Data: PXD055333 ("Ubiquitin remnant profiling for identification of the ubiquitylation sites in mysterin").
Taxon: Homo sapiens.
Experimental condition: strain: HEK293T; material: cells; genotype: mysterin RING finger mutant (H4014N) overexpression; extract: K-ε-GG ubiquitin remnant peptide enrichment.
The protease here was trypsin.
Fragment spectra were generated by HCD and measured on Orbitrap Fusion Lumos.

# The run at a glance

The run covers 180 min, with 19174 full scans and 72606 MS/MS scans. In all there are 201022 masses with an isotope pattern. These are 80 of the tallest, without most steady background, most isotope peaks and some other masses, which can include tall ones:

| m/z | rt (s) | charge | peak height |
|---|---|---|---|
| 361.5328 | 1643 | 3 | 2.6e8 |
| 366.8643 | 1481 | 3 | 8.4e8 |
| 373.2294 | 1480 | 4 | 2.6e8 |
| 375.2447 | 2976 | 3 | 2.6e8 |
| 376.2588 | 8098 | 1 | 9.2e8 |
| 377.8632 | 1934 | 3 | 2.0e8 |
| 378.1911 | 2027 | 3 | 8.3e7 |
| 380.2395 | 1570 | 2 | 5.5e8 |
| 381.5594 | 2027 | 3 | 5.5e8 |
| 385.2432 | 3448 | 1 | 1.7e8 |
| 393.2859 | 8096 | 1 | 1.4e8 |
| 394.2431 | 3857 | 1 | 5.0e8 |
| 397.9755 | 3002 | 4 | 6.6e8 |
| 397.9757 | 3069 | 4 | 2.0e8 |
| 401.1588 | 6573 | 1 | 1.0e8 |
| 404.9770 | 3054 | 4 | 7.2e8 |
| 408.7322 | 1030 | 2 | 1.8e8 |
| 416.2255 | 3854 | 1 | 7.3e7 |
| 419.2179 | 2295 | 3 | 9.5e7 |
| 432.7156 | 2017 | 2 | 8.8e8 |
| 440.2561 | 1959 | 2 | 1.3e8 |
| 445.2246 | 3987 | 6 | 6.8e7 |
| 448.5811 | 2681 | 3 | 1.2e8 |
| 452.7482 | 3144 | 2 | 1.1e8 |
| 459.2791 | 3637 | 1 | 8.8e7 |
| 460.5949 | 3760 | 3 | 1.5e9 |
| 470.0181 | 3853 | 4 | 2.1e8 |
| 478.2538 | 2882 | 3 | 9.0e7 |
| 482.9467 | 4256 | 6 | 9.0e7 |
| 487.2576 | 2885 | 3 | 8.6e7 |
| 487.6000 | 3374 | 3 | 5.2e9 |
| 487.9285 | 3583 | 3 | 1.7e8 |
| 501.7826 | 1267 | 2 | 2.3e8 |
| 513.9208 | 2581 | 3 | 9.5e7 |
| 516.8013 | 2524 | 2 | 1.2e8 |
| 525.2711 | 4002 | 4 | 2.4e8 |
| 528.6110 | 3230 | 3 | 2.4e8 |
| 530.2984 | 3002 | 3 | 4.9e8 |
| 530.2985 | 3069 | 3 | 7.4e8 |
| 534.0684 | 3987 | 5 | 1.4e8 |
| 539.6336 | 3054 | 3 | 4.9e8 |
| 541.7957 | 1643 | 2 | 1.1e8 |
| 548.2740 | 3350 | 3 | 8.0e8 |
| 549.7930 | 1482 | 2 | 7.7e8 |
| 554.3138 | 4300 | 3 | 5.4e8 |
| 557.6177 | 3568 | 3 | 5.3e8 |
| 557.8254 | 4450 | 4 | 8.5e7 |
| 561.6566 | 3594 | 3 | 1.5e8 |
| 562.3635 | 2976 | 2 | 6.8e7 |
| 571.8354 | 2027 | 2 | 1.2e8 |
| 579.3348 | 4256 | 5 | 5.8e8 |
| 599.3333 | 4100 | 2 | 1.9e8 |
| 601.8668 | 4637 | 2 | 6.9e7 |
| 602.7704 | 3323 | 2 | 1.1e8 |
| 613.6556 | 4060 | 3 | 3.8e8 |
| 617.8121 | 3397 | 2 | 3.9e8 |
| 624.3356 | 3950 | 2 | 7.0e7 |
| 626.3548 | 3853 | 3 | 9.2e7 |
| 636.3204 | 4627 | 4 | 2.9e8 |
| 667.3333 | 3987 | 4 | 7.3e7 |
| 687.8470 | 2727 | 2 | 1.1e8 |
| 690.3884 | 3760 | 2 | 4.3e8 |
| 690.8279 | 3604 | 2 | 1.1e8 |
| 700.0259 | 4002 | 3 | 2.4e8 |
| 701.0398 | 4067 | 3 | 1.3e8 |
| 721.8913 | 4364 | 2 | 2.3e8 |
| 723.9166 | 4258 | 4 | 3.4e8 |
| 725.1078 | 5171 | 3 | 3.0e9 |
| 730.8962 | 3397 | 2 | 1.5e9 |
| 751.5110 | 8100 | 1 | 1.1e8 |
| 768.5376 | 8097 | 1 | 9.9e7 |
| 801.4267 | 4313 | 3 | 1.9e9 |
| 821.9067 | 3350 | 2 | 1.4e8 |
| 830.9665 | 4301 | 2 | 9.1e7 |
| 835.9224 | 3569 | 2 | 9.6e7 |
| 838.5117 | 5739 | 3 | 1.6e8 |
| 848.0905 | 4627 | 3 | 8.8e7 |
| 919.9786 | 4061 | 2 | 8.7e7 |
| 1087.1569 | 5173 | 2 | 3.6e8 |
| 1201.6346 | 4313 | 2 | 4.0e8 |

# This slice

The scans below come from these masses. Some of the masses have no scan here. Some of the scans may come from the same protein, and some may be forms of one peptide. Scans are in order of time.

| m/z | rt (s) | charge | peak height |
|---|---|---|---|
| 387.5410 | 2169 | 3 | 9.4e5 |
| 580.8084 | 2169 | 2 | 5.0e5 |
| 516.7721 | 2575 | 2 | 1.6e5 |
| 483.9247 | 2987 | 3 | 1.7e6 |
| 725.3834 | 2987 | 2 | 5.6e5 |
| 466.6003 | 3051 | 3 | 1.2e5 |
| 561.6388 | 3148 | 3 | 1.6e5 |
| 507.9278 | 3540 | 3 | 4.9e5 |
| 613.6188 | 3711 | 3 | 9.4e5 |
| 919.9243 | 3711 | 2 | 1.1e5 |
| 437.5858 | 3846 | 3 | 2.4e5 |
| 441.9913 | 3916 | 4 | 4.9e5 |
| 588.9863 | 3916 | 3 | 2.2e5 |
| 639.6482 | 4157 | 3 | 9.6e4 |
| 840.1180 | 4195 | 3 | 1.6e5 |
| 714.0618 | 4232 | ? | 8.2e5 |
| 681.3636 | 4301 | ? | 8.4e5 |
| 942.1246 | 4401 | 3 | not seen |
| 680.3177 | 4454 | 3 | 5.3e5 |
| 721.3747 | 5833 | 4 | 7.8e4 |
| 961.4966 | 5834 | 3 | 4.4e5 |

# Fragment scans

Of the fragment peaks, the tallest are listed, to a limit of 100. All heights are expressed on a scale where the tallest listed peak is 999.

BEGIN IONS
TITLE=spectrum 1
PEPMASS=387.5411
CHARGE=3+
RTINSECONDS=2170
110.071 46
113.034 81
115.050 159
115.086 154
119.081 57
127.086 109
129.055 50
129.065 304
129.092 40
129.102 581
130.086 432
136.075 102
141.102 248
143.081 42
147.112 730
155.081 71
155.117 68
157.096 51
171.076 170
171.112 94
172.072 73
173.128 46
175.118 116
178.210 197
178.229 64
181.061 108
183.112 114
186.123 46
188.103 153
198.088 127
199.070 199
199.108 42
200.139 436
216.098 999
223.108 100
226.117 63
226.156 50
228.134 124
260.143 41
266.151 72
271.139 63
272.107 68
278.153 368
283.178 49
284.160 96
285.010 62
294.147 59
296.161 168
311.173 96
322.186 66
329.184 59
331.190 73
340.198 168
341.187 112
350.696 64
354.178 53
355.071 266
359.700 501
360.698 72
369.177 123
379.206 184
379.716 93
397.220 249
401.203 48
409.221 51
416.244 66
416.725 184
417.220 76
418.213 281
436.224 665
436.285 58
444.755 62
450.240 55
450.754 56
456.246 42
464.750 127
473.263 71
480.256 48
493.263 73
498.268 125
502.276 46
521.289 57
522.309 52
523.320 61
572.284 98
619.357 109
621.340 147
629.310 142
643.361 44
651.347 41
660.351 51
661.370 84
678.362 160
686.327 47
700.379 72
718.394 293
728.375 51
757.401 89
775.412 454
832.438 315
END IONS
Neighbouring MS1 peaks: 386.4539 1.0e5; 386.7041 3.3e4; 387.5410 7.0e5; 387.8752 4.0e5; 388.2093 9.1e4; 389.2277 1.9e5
Suggested sequence: TNLGPK[+114.0429]GTMK 99%
From: T-complex protein 1 subunit zeta (CCT6A, P40227) (or a close relative)
Ions assigned: {"127.086": "internal GP-CO", "129.102": "y1-H2O", "130.086": "y1-NH3", "147.112": "y1", "155.081": "internal GP", "171.112": "internal LG", "188.103": "a2", "198.088": "b2-H2O", "199.070": "b2-NH3", "200.139": "internal NL-CO", "216.098": "b2", "228.134": "internal NL", "260.143": "y2-H2O", "278.153": "y2", "311.173": "b3-H2O", "329.184": "b3", "340.198": "internal PK[+114.0429]", "369.177": "b4-NH3", "379.206": "y3", "397.220": "internal GPK[+114.0429]", "416.725": "y7 2+", "418.213": "y4-H2O", "436.224": "y4", "464.750": "y8-NH3 2+", "473.263": "y8 2+", "498.268": "internal PK[+114.0429]GT", "521.289": "y9-H2O 2+", "629.310": "internal PK[+114.0429]GTM", "660.351": "y5-H2O", "678.362": "y5", "757.401": "y6-H2O", "775.412": "y6", "832.438": "y7"}

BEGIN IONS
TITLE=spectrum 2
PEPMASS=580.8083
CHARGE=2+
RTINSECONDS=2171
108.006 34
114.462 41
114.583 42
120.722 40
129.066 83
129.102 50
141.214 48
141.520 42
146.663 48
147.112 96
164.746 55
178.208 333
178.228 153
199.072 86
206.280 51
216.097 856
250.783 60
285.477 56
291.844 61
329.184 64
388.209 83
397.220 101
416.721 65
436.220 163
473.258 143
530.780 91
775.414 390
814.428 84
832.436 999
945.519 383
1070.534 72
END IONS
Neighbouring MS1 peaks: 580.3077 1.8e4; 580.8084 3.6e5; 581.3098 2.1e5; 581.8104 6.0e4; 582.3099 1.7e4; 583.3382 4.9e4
The same neutral mass as scan 1, in a different charge state and at about the same time. The peaks in common include that scan's b2, b3, y1, y4, y6, y7, y7 2+ and y8 2+.
Suggested sequence: TNLGPK[+114.0429]GTMK 99%
From: T-complex protein 1 subunit zeta (CCT6A, P40227) (or a close relative)
Ions assigned: {"129.102": "y1-H2O", "147.112": "y1", "199.072": "b2-NH3", "216.097": "b2", "329.184": "b3", "388.209": "y6 2+", "397.220": "internal GPK[+114.0429]", "416.721": "y7 2+", "436.220": "y4", "473.258": "y8 2+", "775.414": "y6", "814.428": "y7-H2O", "832.436": "y7", "945.519": "y8"}

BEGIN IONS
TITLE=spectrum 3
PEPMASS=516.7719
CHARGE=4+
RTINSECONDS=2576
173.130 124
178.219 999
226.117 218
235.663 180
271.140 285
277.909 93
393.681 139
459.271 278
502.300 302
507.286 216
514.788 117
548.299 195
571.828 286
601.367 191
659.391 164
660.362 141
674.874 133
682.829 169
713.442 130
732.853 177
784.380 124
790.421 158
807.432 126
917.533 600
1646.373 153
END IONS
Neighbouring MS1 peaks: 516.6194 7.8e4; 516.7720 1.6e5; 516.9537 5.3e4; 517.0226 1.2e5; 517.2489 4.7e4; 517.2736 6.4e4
Suggested sequence: RKVC[+57.0215]GDSDK[+114.0429]GFVVINQK 50% / RK[+114.0429]VC[+57.0215]GDSDKGFVVINQK 40%
The fragments leave the site open.
From: T-complex protein 1 subunit zeta (CCT6A, P40227)
Ions assigned for the first candidate: {"393.681": "b7-NH3 2+", "502.300": "y4", "601.367": "y5", "674.874": "y11 2+", "682.829": "b11 2+"}

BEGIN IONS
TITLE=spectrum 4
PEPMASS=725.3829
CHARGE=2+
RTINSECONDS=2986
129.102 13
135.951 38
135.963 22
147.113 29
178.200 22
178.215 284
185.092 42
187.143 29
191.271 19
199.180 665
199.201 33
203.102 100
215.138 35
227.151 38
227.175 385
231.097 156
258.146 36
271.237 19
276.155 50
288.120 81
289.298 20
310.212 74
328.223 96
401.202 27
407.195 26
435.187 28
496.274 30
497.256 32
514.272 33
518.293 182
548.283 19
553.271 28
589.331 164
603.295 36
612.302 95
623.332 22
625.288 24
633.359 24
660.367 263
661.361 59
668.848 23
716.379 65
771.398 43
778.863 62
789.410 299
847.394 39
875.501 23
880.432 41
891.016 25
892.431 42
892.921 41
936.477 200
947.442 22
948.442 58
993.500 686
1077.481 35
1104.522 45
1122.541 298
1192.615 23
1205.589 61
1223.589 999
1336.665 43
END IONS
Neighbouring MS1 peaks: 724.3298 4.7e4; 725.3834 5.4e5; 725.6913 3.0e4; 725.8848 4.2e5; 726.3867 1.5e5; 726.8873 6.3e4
Suggested sequence: IITEGFEAAK[+114.0429]EK 99%
From: T-complex protein 1 subunit zeta (CCT6A, P40227)
Ions assigned: {"129.102": "y1-H2O", "147.113": "y1", "187.143": "internal IT-CO", "199.180": "a2", "203.102": "internal TE-CO", "215.138": "internal IT", "227.175": "b2", "231.097": "internal TE", "258.146": "y2-H2O", "276.155": "y2", "288.120": "internal TEG", "310.212": "b3-H2O", "328.223": "b3", "401.202": "internal ITEG", "435.187": "internal TEGF", "496.274": "b5-H2O", "497.256": "y8 2+", "518.293": "y3", "589.331": "y4", "603.295": "y10-H2O 2+", "612.302": "y10 2+", "633.359": "a6", "660.367": "y5", "661.361": "b6", "716.379": "prec-H2O 2+", "771.398": "y6-H2O", "789.410": "y6", "936.477": "y7", "993.500": "y8", "1104.522": "y9-H2O", "1122.541": "y9", "1205.589": "y10-H2O", "1223.589": "y10", "1336.665": "y11"}

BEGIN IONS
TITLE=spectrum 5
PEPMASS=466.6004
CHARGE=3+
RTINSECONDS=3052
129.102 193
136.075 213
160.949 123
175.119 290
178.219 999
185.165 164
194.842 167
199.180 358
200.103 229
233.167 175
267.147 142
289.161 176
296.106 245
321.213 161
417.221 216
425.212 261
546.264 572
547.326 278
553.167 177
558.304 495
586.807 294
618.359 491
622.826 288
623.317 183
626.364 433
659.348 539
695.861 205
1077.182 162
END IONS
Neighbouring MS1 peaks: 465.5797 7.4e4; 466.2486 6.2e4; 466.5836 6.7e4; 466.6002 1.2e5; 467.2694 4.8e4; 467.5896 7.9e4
Suggested sequence: K[+114.0429]LAQALLEQGGR 99%
From: Ankyrin repeat and LEM domain-containing protein 2 (ANKLE2, Q86XL3)
Ions assigned: {"175.119": "y1", "289.161": "y3", "417.221": "y4", "546.264": "y5", "626.364": "b5", "659.348": "y6"}

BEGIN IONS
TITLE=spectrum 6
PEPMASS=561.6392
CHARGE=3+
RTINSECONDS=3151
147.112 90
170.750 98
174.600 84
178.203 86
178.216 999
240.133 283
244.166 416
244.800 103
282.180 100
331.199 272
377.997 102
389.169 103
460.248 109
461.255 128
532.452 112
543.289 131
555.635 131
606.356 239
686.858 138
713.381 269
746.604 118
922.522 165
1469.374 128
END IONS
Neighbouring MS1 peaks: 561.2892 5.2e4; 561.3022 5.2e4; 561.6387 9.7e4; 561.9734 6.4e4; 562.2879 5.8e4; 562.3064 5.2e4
Suggested sequence: KKVNEEK[+114.0429]DGPISPK 35% / K[+114.0429]KVNEEKDGPISPK 35% / KK[+114.0429]VNEEKDGPISPK 15%
The fragments leave the site open.
From: PH-interacting protein (PHIP, Q8WWQ0)
Ions assigned for the first candidate: {"147.112": "y1", "244.166": "y2", "331.199": "y3", "543.289": "b8 2+", "555.635": "prec-H2O 3+", "713.381": "y7"}

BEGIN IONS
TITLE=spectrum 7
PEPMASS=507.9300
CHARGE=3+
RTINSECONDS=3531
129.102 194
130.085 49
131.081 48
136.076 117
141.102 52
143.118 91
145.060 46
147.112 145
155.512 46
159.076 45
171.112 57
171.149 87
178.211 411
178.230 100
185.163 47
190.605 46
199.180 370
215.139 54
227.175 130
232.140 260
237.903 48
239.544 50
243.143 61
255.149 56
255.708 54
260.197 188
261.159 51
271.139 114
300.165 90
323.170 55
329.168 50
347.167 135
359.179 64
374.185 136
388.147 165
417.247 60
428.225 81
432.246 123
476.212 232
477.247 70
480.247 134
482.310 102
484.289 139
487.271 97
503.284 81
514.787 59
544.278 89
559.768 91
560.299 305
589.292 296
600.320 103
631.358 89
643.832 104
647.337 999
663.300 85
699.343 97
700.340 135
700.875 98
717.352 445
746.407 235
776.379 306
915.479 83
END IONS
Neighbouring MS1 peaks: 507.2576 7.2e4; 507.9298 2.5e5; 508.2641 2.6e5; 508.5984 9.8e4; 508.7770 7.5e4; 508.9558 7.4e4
Suggested sequence: GTMK[+114.0429]MLVSGAGDIK 99%
From: T-complex protein 1 subunit zeta (CCT6A, P40227) (or a close relative)
Ions assigned: {"129.102": "y1-H2O", "130.085": "y1-NH3", "131.081": "a2", "147.112": "y1", "159.076": "b2", "243.143": "y5-H2O 2+", "260.197": "y2", "432.246": "y4", "487.271": "internal K[+114.0429]ML", "503.284": "y5", "560.299": "y6", "647.337": "y7", "663.300": "b5", "746.407": "y8", "776.379": "b6"}

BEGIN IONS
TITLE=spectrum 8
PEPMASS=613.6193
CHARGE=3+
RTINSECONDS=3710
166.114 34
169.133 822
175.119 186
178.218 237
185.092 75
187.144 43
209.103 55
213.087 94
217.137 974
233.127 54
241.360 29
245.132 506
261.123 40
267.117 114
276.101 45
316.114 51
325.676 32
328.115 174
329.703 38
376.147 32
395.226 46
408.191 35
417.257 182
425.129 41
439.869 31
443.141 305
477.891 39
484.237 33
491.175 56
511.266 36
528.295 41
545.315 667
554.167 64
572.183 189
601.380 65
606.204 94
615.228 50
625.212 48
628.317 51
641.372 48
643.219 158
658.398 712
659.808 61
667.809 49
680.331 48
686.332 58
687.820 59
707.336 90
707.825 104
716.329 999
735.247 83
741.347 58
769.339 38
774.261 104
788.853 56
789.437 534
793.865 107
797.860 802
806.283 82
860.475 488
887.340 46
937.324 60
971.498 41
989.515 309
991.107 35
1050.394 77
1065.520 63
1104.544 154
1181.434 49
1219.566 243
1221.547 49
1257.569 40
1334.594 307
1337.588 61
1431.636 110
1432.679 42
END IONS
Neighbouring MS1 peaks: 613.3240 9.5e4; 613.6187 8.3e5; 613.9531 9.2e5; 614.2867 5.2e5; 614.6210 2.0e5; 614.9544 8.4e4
Suggested sequence: LMYPDDDEAMLQK[+114.0429]R 99%
From: Ankyrin repeat and LEM domain-containing protein 2 (ANKLE2, Q86XL3)
Ions assigned: {"175.119": "y1", "185.092": "internal PD-CO", "213.087": "internal PD", "217.137": "a2", "233.127": "internal YP-CO", "245.132": "b2", "261.123": "internal YP", "316.114": "internal DEA", "328.115": "internal PDD", "329.703": "y4 2+", "376.147": "internal YPD", "395.226": "y5 2+", "408.191": "b3", "417.257": "y2", "443.141": "internal PDDD", "477.891": "y11 3+", "491.175": "internal YPDD", "528.295": "y3-NH3", "545.315": "y3", "572.183": "internal PDDDE", "641.372": "y4-NH3", "643.219": "internal PDDDEA", "658.398": "y4", "667.809": "y10 2+", "707.825": "y11-NH3 2+", "716.329": "y11 2+", "788.853": "y12-H2O 2+", "789.437": "y5", "797.860": "y12 2+", "860.475": "y6", "971.498": "y7-H2O", "989.515": "y7", "1050.394": "b9", "1104.544": "y8", "1181.434": "b10", "1219.566": "y9", "1334.594": "y10", "1431.636": "y11"}

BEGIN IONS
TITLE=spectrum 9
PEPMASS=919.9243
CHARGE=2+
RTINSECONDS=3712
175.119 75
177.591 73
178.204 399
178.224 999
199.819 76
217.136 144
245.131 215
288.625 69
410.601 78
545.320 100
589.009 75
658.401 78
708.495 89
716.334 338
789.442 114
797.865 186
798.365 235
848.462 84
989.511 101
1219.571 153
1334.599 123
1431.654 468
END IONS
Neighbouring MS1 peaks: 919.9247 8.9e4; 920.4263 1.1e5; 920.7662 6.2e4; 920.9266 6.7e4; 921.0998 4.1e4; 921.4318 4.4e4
The same neutral mass as scan 8, at another charge and at about the same time. Shared peaks include scan 8's y4, y5, y7, y9, y10, y11, y11 2+ and y12 2+.
Suggested sequence: LMYPDDDEAMLQK[+114.0429]R 99%
From: Ankyrin repeat and LEM domain-containing protein 2 (ANKLE2, Q86XL3)
Ions assigned: {"175.119": "y1", "217.136": "a2", "245.131": "b2", "545.320": "y3", "658.401": "y4", "716.334": "y11 2+", "789.442": "y5", "797.865": "y12 2+", "798.365": "y12 2+ isotope", "989.511": "y7", "1219.571": "y9", "1334.599": "y10", "1431.654": "y11"}

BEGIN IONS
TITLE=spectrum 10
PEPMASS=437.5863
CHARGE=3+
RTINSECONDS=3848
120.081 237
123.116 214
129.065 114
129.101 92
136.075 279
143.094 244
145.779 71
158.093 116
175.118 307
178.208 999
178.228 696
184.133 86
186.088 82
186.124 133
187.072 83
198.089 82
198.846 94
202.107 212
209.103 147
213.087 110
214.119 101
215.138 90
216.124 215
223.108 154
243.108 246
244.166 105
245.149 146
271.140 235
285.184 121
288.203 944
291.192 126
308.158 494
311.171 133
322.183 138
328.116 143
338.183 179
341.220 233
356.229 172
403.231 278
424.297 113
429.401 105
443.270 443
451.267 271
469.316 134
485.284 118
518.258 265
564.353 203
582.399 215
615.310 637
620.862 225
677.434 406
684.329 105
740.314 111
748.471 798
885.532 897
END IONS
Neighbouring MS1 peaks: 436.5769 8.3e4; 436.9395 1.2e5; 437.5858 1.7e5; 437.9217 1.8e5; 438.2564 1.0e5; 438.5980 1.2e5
Suggested sequence: LK[+114.0429]LLNPDDLR 99%
From: Ankyrin repeat and LEM domain-containing protein 2 (ANKLE2, Q86XL3)
Ions assigned: {"158.093": "y1-NH3", "175.118": "y1", "288.203": "y2", "308.158": "y5 2+", "328.116": "internal PDD", "341.220": "internal LLN", "356.229": "b2", "403.231": "y3", "469.316": "b3", "518.258": "y4", "582.399": "b4", "615.310": "y5"}

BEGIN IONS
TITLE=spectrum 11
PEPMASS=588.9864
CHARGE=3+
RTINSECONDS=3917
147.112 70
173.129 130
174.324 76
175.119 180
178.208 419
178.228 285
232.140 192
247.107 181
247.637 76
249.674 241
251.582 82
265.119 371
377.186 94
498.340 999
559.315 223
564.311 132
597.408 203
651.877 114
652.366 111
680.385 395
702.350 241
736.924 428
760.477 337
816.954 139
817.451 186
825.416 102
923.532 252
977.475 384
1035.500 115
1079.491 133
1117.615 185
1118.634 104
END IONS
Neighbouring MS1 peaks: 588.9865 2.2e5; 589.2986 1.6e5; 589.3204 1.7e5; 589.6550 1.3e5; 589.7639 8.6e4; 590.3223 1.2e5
Suggested sequence: EYLK[+114.0429]GHYYVPLLR 99%
From: Ankyrin repeat and LEM domain-containing protein 2 (ANKLE2, Q86XL3)
Ions assigned: {"175.119": "y1", "249.674": "y4 2+", "265.119": "a2", "498.340": "y4", "559.315": "y9 2+", "597.408": "y5", "680.385": "y10 2+", "736.924": "y11 2+", "760.477": "y6", "923.532": "y7", "1117.615": "y9"}

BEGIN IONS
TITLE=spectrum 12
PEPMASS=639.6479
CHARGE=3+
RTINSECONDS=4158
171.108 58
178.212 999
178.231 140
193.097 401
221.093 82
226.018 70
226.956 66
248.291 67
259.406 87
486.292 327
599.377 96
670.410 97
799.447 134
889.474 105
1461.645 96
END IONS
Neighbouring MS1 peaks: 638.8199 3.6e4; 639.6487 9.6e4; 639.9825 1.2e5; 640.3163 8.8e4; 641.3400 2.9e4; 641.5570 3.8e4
Suggested sequence: GYEAK[+114.0429]EYYEALPELK 90%
From: Glycogen phosphorylase, liver form (PYGL, P06737)
Ions assigned: {"193.097": "a2", "221.093": "b2", "486.292": "y4", "599.377": "y5", "670.410": "y6", "799.447": "y7"}

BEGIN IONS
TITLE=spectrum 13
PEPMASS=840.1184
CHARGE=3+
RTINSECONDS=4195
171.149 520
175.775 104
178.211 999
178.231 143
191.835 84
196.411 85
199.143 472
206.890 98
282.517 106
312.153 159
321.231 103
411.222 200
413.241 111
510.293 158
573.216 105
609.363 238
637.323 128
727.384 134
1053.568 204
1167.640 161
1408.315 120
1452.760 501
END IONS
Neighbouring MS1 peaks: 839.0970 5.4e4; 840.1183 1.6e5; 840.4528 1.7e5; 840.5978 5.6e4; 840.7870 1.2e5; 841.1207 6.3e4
Suggested sequence: VVVDPVVTEQPSTSSAAK[+114.0429]TFITK 90%
From: PH-interacting protein (PHIP, Q8WWQ0)
Ions assigned: {"171.149": "a2", "199.143": "b2", "411.222": "internal VVDP", "413.241": "b4", "510.293": "b5", "609.363": "b6", "1053.568": "y19 2+", "1167.640": "y10"}

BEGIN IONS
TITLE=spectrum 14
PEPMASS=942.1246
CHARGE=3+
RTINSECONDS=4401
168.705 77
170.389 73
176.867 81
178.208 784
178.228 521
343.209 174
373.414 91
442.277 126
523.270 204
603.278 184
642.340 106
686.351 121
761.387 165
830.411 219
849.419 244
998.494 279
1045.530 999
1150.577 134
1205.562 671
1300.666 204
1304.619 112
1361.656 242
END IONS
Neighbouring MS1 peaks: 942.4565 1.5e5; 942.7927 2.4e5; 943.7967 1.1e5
Suggested sequence: AGATASK[+114.0429]EPPLYYGVC[+57.0215]PVYEDVPAR 90%
From: Ankyrin repeat and LEM domain-containing protein 2 (ANKLE2, Q86XL3)
Ions assigned: {"343.209": "y3", "442.277": "y4", "523.270": "y9 2+", "603.278": "y10 2+", "686.351": "y6", "830.411": "b8", "849.419": "y7", "1045.530": "y9", "1205.562": "y10", "1300.666": "b12", "1304.619": "y11", "1361.656": "y12"}

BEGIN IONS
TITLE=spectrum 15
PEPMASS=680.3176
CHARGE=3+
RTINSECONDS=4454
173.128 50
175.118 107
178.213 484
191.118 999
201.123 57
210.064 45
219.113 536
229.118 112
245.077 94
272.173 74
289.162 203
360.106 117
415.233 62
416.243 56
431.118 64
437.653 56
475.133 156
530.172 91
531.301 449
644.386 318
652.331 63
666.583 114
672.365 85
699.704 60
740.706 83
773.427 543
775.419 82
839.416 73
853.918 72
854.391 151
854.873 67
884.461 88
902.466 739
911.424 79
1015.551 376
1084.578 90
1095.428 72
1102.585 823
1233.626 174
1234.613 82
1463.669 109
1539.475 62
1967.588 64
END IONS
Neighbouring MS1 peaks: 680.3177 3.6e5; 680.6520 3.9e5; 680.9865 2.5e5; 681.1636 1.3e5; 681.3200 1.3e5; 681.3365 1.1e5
Suggested sequence: AFLDEDDMSLEEIK[+114.0429]NR 99%
From: Ankyrin repeat and LEM domain-containing protein 2 (ANKLE2, Q86XL3)
Ions assigned: {"173.128": "internal SL-CO", "175.118": "y1", "191.118": "a2", "201.123": "internal SL", "219.113": "b2", "229.118": "internal LD", "245.077": "internal DE", "289.162": "y2", "360.106": "internal DED", "475.133": "internal DEDD", "531.301": "y3", "644.386": "y4", "773.427": "y5", "884.461": "y6-H2O", "902.466": "y6", "1015.551": "y7", "1084.578": "y8-H2O", "1102.585": "y8", "1233.626": "y9", "1463.669": "y11"}

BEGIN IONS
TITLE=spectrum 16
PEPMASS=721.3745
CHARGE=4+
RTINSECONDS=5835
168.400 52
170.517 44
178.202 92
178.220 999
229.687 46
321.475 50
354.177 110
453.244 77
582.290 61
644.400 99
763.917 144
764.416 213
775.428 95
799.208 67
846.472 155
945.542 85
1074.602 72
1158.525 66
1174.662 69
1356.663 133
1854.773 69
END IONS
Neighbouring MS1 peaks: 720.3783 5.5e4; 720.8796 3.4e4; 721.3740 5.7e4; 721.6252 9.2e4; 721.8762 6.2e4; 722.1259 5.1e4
Suggested sequence: AVK[+114.0429]NAIDDGC[+57.0215]VVPGAGAVEVAMAEALIK 90%
From: T-complex protein 1 subunit zeta (CCT6A, P40227)
Ions assigned: {"354.177": "internal PGAGA", "453.244": "internal PGAGAV", "644.400": "y6", "763.917": "y16 2+", "764.416": "y16 2+ isotope", "775.428": "y7", "846.472": "y8", "945.542": "y9", "1074.602": "y10", "1158.525": "b10", "1356.663": "b12"}

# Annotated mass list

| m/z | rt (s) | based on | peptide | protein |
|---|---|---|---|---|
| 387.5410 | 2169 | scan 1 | TNLGPK[+114.0429]GTMK | CCT6A (or a close relative) |
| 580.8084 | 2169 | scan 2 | TNLGPK[+114.0429]GTMK | CCT6A (or a close relative) |
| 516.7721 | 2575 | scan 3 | RKVC[+57.0215]GDSDK[+114.0429]GFVVINQK (site uncertain) | CCT6A |
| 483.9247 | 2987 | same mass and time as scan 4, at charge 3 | IITEGFEAAK[+114.0429]EK | CCT6A |
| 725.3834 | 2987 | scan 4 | IITEGFEAAK[+114.0429]EK | CCT6A |
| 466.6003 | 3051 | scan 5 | K[+114.0429]LAQALLEQGGR | ANKLE2 |
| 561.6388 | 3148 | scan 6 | KKVNEEK[+114.0429]DGPISPK (site uncertain) | PHIP |
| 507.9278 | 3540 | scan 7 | GTMK[+114.0429]MLVSGAGDIK | CCT6A (or a close relative) |
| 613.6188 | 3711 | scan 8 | LMYPDDDEAMLQK[+114.0429]R | ANKLE2 |
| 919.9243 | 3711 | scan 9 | LMYPDDDEAMLQK[+114.0429]R | ANKLE2 |
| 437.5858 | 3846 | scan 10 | LK[+114.0429]LLNPDDLR | ANKLE2 |
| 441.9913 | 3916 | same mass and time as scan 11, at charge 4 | EYLK[+114.0429]GHYYVPLLR | ANKLE2 |
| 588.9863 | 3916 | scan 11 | EYLK[+114.0429]GHYYVPLLR | ANKLE2 |
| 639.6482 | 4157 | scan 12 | GYEAK[+114.0429]EYYEALPELK | PYGL |
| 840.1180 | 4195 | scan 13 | VVVDPVVTEQPSTSSAAK[+114.0429]TFITK | PHIP |
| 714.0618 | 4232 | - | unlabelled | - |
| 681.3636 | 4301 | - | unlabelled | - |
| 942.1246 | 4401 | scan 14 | AGATASK[+114.0429]EPPLYYGVC[+57.0215]PVYEDVPAR | ANKLE2 |
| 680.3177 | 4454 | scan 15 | AFLDEDDMSLEEIK[+114.0429]NR | ANKLE2 |
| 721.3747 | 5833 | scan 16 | AVK[+114.0429]NAIDDGC[+57.0215]VVPGAGAVEVAMAEALIK | CCT6A |
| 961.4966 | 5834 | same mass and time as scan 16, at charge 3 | AVK[+114.0429]NAIDDGC[+57.0215]VVPGAGAVEVAMAEALIK | CCT6A |

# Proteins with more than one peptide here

- Scans 1, 2, 3, 4, 7 and 16: 5 peptides of T-complex protein 1 subunit zeta (CCT6A, P40227). These scans cover residues 36-55, 118-129, 279-295 and 397-424 of its 531 residues. 2 of the peptides could also come from a close relative.
- Scans 5, 8, 9, 10, 11, 14 and 15: 6 peptides of Ankyrin repeat and LEM domain-containing protein 2 (ANKLE2, Q86XL3). These scans cover residues 72-81, 105-116, 188-212, 382-395, 470-482 and 639-654 of its 938 residues.
- Scans 6 and 13: 2 peptides of PH-interacting protein (PHIP, Q8WWQ0). These scans cover residues 900-913 and 1511-1533 of its 1821 residues.